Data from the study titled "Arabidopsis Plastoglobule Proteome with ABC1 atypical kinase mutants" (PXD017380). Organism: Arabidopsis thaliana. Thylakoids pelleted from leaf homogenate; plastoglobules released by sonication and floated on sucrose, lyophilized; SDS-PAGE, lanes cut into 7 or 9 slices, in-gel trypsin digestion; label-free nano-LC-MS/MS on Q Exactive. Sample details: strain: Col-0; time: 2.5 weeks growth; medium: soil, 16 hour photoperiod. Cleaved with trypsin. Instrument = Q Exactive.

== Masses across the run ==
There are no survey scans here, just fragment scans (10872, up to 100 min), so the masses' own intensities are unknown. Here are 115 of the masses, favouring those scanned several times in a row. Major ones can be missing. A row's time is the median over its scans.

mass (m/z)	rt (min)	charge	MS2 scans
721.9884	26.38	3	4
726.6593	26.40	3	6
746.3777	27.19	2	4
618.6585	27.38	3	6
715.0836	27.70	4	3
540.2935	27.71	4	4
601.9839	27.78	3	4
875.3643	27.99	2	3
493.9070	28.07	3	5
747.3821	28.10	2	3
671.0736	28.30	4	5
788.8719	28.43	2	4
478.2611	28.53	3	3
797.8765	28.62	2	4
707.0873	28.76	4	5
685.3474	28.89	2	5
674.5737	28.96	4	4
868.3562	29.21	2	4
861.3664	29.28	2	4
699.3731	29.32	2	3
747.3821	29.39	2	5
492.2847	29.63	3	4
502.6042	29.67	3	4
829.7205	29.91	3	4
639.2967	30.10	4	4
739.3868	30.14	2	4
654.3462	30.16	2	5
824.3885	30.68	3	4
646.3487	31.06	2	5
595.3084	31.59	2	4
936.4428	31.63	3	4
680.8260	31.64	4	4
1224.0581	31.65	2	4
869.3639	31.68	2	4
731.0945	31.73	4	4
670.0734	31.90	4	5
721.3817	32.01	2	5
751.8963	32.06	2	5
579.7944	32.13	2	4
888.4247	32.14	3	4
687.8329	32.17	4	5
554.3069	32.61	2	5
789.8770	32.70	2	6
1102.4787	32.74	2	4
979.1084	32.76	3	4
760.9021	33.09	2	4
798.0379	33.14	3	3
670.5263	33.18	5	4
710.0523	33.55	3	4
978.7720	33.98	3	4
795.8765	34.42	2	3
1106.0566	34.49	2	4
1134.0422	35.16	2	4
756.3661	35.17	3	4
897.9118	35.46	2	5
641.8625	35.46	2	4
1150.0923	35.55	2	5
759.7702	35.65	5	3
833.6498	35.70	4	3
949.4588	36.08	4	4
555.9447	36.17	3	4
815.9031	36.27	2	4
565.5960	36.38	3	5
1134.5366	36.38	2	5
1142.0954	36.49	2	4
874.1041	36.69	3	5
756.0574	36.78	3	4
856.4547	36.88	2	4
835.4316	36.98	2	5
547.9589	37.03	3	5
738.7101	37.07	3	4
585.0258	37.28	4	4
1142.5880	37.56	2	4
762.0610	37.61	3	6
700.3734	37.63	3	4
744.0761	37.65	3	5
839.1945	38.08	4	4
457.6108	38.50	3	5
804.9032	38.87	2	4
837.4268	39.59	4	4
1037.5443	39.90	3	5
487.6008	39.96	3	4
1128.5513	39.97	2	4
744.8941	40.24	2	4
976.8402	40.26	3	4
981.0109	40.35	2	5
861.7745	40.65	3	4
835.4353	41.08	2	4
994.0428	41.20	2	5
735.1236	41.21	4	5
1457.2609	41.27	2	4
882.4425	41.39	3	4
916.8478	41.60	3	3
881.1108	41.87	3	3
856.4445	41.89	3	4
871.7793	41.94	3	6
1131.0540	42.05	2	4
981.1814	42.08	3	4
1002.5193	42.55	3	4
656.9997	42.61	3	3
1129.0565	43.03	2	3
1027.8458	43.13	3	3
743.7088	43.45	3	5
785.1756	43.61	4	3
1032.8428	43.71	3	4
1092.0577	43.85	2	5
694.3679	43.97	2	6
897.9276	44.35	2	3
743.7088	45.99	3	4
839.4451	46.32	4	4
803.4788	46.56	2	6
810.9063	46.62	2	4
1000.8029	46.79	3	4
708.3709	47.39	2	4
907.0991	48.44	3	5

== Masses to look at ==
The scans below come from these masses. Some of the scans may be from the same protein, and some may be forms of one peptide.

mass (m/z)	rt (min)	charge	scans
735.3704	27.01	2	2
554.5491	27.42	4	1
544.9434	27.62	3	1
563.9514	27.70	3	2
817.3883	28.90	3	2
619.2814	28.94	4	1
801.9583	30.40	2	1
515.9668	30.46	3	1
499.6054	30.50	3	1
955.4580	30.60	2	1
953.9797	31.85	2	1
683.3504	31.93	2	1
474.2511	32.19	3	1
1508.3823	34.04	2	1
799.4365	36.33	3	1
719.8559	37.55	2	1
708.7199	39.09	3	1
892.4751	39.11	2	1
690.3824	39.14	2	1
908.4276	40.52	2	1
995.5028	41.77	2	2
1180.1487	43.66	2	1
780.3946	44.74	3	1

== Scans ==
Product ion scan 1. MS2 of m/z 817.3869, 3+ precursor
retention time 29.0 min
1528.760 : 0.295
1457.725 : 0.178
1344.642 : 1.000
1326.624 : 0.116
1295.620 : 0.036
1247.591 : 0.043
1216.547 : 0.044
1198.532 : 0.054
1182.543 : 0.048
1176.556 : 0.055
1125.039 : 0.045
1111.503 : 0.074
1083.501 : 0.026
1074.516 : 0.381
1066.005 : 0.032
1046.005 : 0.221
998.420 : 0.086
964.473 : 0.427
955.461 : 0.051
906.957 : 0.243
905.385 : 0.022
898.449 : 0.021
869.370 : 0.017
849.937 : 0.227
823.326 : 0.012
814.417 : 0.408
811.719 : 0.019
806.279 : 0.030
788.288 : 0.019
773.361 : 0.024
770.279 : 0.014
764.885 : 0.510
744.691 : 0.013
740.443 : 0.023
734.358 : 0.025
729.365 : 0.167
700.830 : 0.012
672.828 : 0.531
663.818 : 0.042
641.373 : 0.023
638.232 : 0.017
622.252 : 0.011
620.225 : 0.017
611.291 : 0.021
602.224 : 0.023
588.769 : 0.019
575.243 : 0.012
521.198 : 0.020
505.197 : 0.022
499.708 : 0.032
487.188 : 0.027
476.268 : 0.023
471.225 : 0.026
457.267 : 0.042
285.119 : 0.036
Fragment annotation: b4-H2O (285.119), y4 (476.268), b7-H2O (620.225), y13-H2O++ (663.818), y13++ (672.828), y14++ (729.365), y6 (734.358), y15++ (764.885), parent-NH3+++ (811.719), y16++ (814.417), b9 (823.326), y17++ (849.937), y18-NH3++ (898.449), y18++ (906.957), y19-H2O++ (955.461), y19++ (964.473), y20++ (1046.005), y21-NH3++ (1066.005), y21++ (1074.516), y22++ (1125.039), y11 (1176.556), y12 (1247.591), y13-H2O (1326.624), y13 (1344.642), y14 (1457.725), y15 (1528.760)
Top hit: GGSTGYDNAVALPAGGRGDEEELSK
How sure: 99%

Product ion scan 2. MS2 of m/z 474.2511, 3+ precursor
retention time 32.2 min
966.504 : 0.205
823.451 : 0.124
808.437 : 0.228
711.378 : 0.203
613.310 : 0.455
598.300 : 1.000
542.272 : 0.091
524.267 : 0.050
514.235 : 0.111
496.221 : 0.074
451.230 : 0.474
Fragment annotation: y3 (451.230), b5-H2O (524.267), b5 (542.272), y4 (598.300), b6 (613.310), y5 (711.378), y6 (808.437), b8 (823.451), y8 (966.504)
Top hit: VFAHSAPIFFER
How sure: 99%

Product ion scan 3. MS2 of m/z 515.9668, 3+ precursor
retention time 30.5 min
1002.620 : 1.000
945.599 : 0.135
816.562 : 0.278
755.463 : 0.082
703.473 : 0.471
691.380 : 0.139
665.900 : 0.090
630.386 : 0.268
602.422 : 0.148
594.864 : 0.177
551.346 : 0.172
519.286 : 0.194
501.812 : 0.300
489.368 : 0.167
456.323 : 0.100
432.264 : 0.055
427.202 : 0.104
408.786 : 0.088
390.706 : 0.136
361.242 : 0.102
Fragment annotation: y3 (361.242), y7++ (408.786), y9++ (501.812), y10++ (551.346), y11++ (594.864), y5 (602.422), y12++ (630.386), y13++ (665.900), b14-H2O++ (691.380), y6 (703.473), y7 (816.562), y8 (945.599), y9 (1002.620)
Top hit: NTAASVGEITLKITK
How sure: 99%

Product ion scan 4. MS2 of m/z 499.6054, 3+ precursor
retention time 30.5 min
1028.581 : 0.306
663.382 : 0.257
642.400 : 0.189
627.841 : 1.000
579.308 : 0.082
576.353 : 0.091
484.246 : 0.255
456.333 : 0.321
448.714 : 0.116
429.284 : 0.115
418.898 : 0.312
Fragment annotation: y10+++ (418.898), y9++ (579.308), y10++ (627.841), y5 (642.400), y8 (1028.581)
Top hit: LEPEEKEWPVLK
How sure: 90%

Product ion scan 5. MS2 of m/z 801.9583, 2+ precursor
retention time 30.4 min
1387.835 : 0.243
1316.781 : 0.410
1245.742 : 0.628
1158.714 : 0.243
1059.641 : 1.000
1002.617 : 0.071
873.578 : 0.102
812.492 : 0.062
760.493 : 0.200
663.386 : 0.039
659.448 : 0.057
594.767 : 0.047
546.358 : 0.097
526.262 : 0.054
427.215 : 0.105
Relative to scan 3, the neutral mass is about 57.02 Da heavier. Moved by the same mass: scan 3's y5 to 659.448, y6 to 760.493, y7 to 873.578, y8 to 1002.617, y9 to 1059.641.
Fragment annotation: b6-H2O (526.262), y4 (546.358), y5 (659.448), y6 (760.493), y7 (873.578), y8 (1002.617), y9 (1059.641), y10 (1158.714), y11 (1245.742), y12 (1316.781), y13 (1387.835)
Top hit: NTAASVGEITLK(+57.02)ITK
How sure: 65%
Other contenders: NTAASVGEITLKITK(+57.02) (5%)
Same sequence; the site is what is uncertain.

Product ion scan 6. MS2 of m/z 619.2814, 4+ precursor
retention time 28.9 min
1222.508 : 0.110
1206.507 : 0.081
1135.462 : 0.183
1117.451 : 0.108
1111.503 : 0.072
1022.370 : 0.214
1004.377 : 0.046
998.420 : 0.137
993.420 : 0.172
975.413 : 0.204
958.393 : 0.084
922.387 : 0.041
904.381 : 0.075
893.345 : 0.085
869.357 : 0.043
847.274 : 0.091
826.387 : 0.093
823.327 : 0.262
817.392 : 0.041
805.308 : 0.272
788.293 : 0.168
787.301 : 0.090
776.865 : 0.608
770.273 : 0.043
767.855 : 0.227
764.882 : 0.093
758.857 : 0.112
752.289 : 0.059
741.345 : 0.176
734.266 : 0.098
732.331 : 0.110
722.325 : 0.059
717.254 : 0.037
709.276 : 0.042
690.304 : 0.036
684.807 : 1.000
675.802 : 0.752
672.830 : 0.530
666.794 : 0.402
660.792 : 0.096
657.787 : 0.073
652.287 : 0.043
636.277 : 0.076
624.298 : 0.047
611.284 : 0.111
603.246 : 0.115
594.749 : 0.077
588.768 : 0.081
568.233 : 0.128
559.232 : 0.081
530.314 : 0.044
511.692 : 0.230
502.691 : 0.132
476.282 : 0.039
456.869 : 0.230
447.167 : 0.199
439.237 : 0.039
Fragment annotation: y13+++ (456.869), y12++ (636.277), y13-H2O++ (675.802), y13++ (684.807), y14-H2O++ (732.331), b8-H2O (734.266), y14++ (741.345), b8 (752.289), y15-H2O++ (767.855), y15++ (776.865), b9-H2O (805.308), y16-H2O++ (817.392), b9 (823.327), y16++ (826.387), b10-H2O (904.381), b10 (922.387), b11-H2O (975.413), b11 (993.420)
Top hit: GGSTGYDNAVALPAGGRGDEEELSK, carrying an aluminium ion in place of three protons (+23.958 Da) at an undetermined site
How sure: 40%

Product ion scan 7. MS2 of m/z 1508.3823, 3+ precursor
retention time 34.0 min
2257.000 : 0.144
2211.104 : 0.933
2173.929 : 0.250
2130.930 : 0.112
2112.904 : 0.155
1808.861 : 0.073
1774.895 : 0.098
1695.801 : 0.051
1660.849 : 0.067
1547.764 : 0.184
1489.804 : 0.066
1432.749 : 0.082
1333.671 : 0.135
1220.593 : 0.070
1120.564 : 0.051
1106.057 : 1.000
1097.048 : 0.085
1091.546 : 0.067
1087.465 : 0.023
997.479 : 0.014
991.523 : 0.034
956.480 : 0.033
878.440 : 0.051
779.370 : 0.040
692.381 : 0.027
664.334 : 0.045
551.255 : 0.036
Fragment annotation: none made
Top hit: no reliable match

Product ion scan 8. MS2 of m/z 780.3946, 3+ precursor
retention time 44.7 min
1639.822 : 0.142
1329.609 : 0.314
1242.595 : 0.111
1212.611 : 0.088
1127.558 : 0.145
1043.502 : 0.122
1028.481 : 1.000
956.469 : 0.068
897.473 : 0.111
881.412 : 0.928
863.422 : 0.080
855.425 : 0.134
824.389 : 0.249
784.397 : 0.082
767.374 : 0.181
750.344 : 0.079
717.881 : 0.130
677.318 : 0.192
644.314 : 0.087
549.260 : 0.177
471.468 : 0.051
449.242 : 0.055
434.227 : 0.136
Fragment annotation: y4 (434.227), y5 (549.260), y6 (677.318), b8-NH3 (767.374), b8 (784.397), y7 (824.389), y8 (881.412), b9 (897.473), y9 (1028.481), y10 (1127.558), b12 (1212.611), y11 (1242.595), y12 (1329.609)
Top hit: NNNGTGLLLLSDVFGFQDSATR
How sure: 99%

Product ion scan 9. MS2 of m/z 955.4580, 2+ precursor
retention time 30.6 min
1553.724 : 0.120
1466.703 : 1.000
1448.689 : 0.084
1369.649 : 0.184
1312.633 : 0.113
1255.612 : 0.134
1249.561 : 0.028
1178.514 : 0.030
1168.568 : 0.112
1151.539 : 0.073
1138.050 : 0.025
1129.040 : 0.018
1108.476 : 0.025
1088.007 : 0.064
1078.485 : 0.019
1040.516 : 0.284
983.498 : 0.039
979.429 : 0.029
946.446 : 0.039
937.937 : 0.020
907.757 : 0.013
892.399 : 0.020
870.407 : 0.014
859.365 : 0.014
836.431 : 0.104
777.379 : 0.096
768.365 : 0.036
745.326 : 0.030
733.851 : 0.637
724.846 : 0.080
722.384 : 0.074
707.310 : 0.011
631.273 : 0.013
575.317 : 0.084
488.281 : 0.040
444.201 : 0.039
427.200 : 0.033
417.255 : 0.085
Fragment annotation: b4 (444.201), y6 (488.281), y7 (575.317), y8 (722.384), y16-H2O++ (724.846), y16++ (733.851), y17-H2O++ (768.365), y17++ (777.379), y9 (836.431), b9 (870.407), parent-H2O++ (946.446), y10 (983.498), y11 (1040.516), y12-NH3 (1151.539), y12 (1168.568), y13 (1255.612), y14 (1312.633), y15 (1369.649), y16-H2O (1448.689), y16 (1466.703), y17 (1553.724)
Top hit: LENSPGGSQGFNFSAGAAAK
How sure: 99%

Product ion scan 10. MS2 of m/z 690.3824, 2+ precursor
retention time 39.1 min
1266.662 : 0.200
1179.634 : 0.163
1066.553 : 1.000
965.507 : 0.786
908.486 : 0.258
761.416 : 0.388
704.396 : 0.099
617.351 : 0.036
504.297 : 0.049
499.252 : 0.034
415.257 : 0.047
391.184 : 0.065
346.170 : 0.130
Fragment annotation: b4 (415.257), y6 (704.396), y7 (761.416), y8 (908.486), y9 (965.507), y10 (1066.553), y11 (1179.634), y12 (1266.662)
Top hit: ISITGFGSLLSER
How sure: 99%

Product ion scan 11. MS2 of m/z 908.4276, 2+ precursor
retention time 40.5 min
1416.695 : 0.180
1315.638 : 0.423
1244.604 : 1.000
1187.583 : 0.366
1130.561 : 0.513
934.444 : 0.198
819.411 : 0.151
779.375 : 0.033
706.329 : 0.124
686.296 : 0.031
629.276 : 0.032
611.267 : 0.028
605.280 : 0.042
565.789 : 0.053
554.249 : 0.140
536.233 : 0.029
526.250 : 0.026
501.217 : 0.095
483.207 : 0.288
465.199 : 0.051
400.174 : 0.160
Fragment annotation: none made
Top hit: unidentified

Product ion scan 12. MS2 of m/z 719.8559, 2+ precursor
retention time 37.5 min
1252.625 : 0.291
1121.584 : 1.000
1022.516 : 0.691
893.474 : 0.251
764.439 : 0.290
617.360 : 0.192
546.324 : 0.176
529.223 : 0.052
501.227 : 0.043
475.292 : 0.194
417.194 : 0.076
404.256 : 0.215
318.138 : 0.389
Fragment annotation: y4 (404.256), b3 (417.194), y5 (475.292), y6 (546.324), y7 (617.360), y8 (764.439), y9 (893.474), y10 (1022.516), y11 (1121.584), y12 (1252.625)
Top hit: WMVEEFAAAGISK
How sure: 99%

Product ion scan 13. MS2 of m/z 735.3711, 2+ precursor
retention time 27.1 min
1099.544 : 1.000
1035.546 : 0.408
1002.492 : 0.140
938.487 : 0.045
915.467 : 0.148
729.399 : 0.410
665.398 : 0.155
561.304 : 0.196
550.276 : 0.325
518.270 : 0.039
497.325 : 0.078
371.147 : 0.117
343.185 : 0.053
Fragment annotation: y11++ (550.276), y5 (561.304), y7-CH4SO (665.398), y7 (729.399), y9 (915.467), y10 (1002.492), y11-CH4SO (1035.546), y11 (1099.544)
Top hit: GIAEPSGEPAPM(+15.99)GLK
How sure: 80%
Other contenders: GIAEPSGEPAP(+15.99)MGLK (10%)
Same sequence; the site is what is uncertain.

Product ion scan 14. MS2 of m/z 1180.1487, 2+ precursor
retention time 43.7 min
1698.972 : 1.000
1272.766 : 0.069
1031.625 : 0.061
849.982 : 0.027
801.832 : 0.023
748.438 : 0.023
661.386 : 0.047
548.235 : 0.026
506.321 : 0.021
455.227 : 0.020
Fragment annotation: b7 (548.235), y6 (748.438), y15++ (849.982), y9 (1031.625), y11 (1272.766), y15 (1698.972)
Top hit: STSASGGLPSELQLGLLSPLYLR
How sure: 60%

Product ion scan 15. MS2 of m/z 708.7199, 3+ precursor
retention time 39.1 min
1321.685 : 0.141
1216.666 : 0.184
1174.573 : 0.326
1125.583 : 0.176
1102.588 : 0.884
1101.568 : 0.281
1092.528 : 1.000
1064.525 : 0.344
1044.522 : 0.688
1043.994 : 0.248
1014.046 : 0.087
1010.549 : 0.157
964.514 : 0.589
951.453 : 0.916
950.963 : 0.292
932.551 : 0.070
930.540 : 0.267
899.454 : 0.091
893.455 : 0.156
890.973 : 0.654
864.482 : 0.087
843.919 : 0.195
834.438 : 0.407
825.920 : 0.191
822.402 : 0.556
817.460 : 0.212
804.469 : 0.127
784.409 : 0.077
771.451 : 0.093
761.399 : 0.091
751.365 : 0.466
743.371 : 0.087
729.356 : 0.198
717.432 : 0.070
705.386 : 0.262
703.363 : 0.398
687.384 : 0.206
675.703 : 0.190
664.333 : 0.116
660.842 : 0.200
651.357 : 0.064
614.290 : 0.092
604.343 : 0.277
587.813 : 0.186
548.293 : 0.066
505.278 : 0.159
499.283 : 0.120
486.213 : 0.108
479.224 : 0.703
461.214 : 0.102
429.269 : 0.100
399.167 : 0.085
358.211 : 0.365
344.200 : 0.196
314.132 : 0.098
Fragment annotation: b3 (344.200), int. PFL (358.211), b5 (604.343), y12++ (660.842), y6 (664.333), b12++ (687.384), b6 (705.386), y7 (751.365), b7 (804.469), y8 (822.402), y15-NH3++ (825.920), y15++ (834.438), y16++ (890.973), b8 (932.551), y9 (951.453), y17++ (964.514), y10 (1064.525), y11-H2O (1174.573)
Top hit: VPFLFTVKQLEASGKPESF
How sure: 99%

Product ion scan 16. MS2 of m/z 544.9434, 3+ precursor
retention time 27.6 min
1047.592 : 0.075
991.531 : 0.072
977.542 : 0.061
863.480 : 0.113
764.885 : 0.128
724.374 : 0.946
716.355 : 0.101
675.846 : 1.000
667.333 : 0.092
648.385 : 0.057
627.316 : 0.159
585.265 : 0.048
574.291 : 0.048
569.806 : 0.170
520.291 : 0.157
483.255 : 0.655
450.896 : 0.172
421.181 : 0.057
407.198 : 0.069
Fragment annotation: y11+++ (450.896), y4 (520.291), y9++ (569.806), int. PPDFQ (585.265), y10++ (627.316), y5 (648.385), y11-NH3++ (667.333), y11++ (675.846), y12++ (724.374), y7 (863.480), y8 (991.531)
Top hit: NAPPDFQNTKLMTR
How sure: 99%

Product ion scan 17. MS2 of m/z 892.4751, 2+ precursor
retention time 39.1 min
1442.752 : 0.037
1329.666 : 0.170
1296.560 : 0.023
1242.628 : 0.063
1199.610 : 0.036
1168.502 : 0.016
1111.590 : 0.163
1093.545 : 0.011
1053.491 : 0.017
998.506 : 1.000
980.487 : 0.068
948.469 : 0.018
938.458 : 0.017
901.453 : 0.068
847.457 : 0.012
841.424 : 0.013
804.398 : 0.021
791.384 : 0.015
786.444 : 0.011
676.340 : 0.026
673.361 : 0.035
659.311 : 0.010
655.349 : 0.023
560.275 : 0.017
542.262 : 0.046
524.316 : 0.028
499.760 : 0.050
Fragment annotation: y9++ (499.760), b5-H2O (524.316), b6-H2O (655.349), y5-NH3 (659.311), b6 (673.361), y5 (676.340), b7 (786.444), y7 (804.398), y8 (901.453), y9-H2O (980.487), y9 (998.506), y10 (1111.590), y11 (1242.628), y12 (1329.666), y13 (1442.752)
Top hit: EVLLSMLPPGAPEQFR
How sure: 99%

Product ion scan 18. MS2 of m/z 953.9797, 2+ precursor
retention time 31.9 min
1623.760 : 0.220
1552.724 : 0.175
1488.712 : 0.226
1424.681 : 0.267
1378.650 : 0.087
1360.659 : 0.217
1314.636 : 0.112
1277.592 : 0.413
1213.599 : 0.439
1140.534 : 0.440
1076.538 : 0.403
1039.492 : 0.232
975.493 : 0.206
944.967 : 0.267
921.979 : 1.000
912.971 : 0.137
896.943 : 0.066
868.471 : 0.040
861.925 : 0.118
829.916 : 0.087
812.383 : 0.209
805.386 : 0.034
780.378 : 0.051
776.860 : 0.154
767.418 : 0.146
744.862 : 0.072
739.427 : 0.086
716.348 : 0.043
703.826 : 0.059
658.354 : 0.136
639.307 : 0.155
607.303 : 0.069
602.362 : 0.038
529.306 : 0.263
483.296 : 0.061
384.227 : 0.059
Fragment annotation: b6 (483.296), y5 (529.306), y11-CH4SO++ (607.303), y11++ (639.307), y6 (658.354), y12-H2O++ (703.826), a8 (739.427), y14-CH4SO++ (744.862), b8 (767.418), y14++ (776.860), y7 (805.386), y15++ (812.383), y16-CH4SO++ (829.916), y16++ (861.925), b9 (868.471), parent-CH4SO++ (921.979), parent-H2O++ (944.967), y9-CH4SO (975.493), y9 (1039.492), y10-CH4SO (1076.538), y10 (1140.534), y11-CH4SO (1213.599), y11 (1277.592), b13-H2O (1360.659), b13 (1378.650), y12 (1424.681), y14 (1552.724), y15 (1623.760)
Top hit: LAVAGAFHTSFM(+15.99)EPAVSR
How sure: 99%

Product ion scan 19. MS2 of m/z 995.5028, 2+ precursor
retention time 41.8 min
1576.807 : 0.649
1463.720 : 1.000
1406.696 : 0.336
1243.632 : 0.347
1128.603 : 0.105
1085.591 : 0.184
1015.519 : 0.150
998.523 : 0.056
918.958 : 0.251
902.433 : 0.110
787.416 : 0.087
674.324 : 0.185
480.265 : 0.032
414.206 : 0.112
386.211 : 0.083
Fragment annotation: b4 (414.206), y6 (674.324), y7 (787.416), y8 (902.433), y9 (1015.519), y10 (1128.603), y11 (1243.632), y12 (1406.696), y13 (1463.720), y14 (1576.807)
Top hit: ANDILGYDLLDIC(+57.02)VNGPK
How sure: 99%

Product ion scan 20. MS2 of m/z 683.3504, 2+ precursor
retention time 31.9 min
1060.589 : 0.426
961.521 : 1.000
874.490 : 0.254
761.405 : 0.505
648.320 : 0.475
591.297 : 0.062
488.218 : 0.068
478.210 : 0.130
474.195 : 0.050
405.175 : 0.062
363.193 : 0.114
Fragment annotation: y4 (478.210), y5 (591.297), y6 (648.320), y7 (761.405), y8 (874.490), y9 (961.521), y10 (1060.589)
Top hit: SAM(+15.99)VSIIGLDSEK
How sure: 99%

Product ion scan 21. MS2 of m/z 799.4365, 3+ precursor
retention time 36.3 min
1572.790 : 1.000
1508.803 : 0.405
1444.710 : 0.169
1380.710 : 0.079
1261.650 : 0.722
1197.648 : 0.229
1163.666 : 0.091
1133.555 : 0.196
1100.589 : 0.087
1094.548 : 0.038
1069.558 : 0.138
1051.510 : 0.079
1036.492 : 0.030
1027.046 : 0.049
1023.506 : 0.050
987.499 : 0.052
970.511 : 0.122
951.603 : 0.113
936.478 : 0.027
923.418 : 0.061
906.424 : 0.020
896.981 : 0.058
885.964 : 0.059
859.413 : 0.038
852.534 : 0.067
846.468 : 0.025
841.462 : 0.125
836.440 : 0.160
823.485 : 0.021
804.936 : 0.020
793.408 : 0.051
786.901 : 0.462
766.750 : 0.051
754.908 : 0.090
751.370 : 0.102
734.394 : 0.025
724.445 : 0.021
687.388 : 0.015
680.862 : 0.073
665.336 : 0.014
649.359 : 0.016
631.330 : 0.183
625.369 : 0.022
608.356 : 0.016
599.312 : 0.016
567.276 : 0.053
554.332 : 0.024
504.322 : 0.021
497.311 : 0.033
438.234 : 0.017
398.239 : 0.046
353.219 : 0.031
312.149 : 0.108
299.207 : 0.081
Against scan 15, this peptide measures about 272.15 Da heavier. Shared peaks include that scan's b12++. Shifted by that mass, divided by the ion's charge: scan 15's y6 to 936.478 (y9 here), y7 to 1023.506 (y10 here), y8 to 1094.548 (y11 here), y15++ to 970.511 (y18++ here), y16++ to 1027.046 (y19++ here).
Fragment annotation: y4 (438.234), b12++ (687.388), y7 (751.370), b15++ (823.485), y16++ (846.468), y17++ (896.981), y9 (936.478), y18++ (970.511), y10 (1023.506), y19++ (1027.046), y11 (1094.548), y20++ (1100.589)
Top hit: VPFLFTVKQLEASGKPESFSGK
How sure: 90%
Probable second peptide in the scan: AVGVQGLVVPDVPLEETEM(+15.99)LRK, 3+, precursor 799.10. Ions: b7 (625.369), y8 (1051.510), y10 (1261.650), y13 (1572.790)

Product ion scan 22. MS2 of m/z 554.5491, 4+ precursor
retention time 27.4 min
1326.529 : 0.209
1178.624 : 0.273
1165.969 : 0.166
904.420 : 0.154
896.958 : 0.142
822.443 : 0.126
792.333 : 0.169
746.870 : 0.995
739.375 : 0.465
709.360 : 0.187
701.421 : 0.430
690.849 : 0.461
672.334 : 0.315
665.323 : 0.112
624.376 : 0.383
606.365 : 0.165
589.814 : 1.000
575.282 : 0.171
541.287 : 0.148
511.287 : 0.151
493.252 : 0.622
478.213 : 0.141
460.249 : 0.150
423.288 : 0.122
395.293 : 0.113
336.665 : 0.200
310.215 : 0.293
Fragment annotation: b3 (310.215), int. PVISN (511.287), y9++ (541.287), y10++ (589.814), b6-H2O (606.365), b6 (624.376), y6 (701.421), y13++ (746.870), y16++ (896.958), y10 (1178.624)
Top hit: IPVISNVDAQPH(+57.02)ADPDTIKK
How sure: 35%

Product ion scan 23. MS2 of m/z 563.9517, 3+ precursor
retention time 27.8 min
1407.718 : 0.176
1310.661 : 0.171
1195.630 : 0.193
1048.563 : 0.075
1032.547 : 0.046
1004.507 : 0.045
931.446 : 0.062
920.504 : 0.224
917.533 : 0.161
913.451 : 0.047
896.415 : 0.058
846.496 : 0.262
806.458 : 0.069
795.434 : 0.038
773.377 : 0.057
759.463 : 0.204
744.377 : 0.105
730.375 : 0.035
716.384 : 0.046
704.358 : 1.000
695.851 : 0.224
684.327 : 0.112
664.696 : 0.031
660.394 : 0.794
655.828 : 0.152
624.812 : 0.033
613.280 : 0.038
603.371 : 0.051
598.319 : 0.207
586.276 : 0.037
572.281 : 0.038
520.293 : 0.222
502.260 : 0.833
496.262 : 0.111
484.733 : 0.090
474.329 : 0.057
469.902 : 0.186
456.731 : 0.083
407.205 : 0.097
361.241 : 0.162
Against scan 16, the neutral mass is about 57.02 Da heavier. Shared peaks include scan 16's y4. Shifted by that mass, divided by the ion's charge: that scan's y7 to 920.504, y8 to 1048.563, y9++ to 598.319, y10++ to 655.828, y11++ to 704.358.
Fragment annotation: y3 (407.205), y12+++ (502.260), y4 (520.293), y9++ (598.319), y10++ (655.828), y11-NH3++ (695.851), y11++ (704.358), y12-NH3++ (744.377), y6 (806.458), y7 (920.504), y8 (1048.563), y9 (1195.630), y10 (1310.661), y11 (1407.718)
Top hit: NAPPDFQNTK(+57.02)LMTR
How sure: 75%

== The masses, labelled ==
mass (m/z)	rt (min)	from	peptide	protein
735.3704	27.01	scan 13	GIAEPSGEPAPM(+15.99)GLK (site uncertain)	Beta-carotene isomerase D27-like C-terminal domain-containing protein (A0A5S9WS17)
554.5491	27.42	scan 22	IPVISNVDAQPH(+57.02)ADPDTIKK (only a guess)	hypothetical protein (A0A5S9X2M9), if the peptide is right
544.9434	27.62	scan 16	NAPPDFQNTKLMTR	PSBO2
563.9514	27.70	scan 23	NAPPDFQNTK(+57.02)LMTR (uncertain)	PSBO2, if the peptide is right
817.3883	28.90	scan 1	GGSTGYDNAVALPAGGRGDEEELSK	PSBO2
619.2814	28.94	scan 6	GGSTGYDNAVALPAGGRGDEEELSK with an aluminium ion in place of three protons (+23.958 Da) (unlocalised) (only a guess)	PSBO2, if the peptide is right
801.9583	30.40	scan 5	NTAASVGEITLK(+57.02)ITK (uncertain)	PSBO2, if the peptide is right
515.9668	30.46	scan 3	NTAASVGEITLKITK	PSBO2
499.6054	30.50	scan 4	LEPEEKEWPVLK	Uncharacterized protein (A0A384KTJ9)
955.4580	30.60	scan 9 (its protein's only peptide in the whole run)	LENSPGGSQGFNFSAGAAAK	NAD(P)-binding domain-containing protein (A0A5S9WTS3) (rests on one peptide)
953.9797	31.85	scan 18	LAVAGAFHTSFM(+15.99)EPAVSR	hypothetical protein (A0A5S9X2M9)
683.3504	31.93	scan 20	SAM(+15.99)VSIIGLDSEK	hypothetical protein (A0A5S9X2M9)
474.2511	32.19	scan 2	VFAHSAPIFFER	Uncharacterized protein (F4JKZ9)
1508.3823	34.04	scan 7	unknown	-
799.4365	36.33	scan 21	VPFLFTVKQLEASGKPESFSGK	PSBO2
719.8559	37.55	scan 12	WMVEEFAAAGISK	Carboxymethylenebutenolidase homolog (F4HYC8)
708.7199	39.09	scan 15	VPFLFTVKQLEASGKPESF	PSBO2
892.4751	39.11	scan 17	EVLLSMLPPGAPEQFR	Beta-carotene isomerase D27-like C-terminal domain-containing protein (A0A5S9WS17)
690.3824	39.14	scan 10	ISITGFGSLLSER	Uncharacterized protein (F4JKZ9)
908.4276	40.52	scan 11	unknown	-
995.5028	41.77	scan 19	ANDILGYDLLDIC(+57.02)VNGPK	hypothetical protein (A0A5S9X2M9)
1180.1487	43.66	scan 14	STSASGGLPSELQLGLLSPLYLR (uncertain)	At5g05200, if the peptide is right
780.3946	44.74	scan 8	NNNGTGLLLLSDVFGFQDSATR	Carboxymethylenebutenolidase homolog (F4HYC8)

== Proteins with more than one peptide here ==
- Scans 1, 3, 15, 16 and 21: 5 peptides of Oxygen-evolving enhancer protein 1-2, chloroplastic (PSBO2, Q9S841). These scans cover residues 152-165, 208-229, 247-271 and 276-290 of its 331 residues. Scans 5, 6 and 23 may belong here too.
- Scans 2 and 10: 2 peptides of Uncharacterized protein (DL4070W, F4JKZ9). These scans cover residues 75-87 and 110-121 of its 289 residues.
- Scans 8 and 12: 2 peptides of Carboxymethylenebutenolidase homolog (At1g35420, F4HYC8). These scans cover residues 110-131 and 186-198 of its 315 residues.
- Scans 13 and 17: 2 peptides of Beta-carotene isomerase D27-like C-terminal domain-containing protein (C24_LOCUS5358, A0A5S9WS17). These scans cover residues 22-36 and 102-117 of its 250 residues.
- Scans 18, 19 and 20: 3 peptides of hypothetical protein (AN1_LOCUS9423, A0A5S9X2M9). These scans cover residues 121-138, 220-232 and 288-305 of its 393 residues. Scan 22 may belong here too.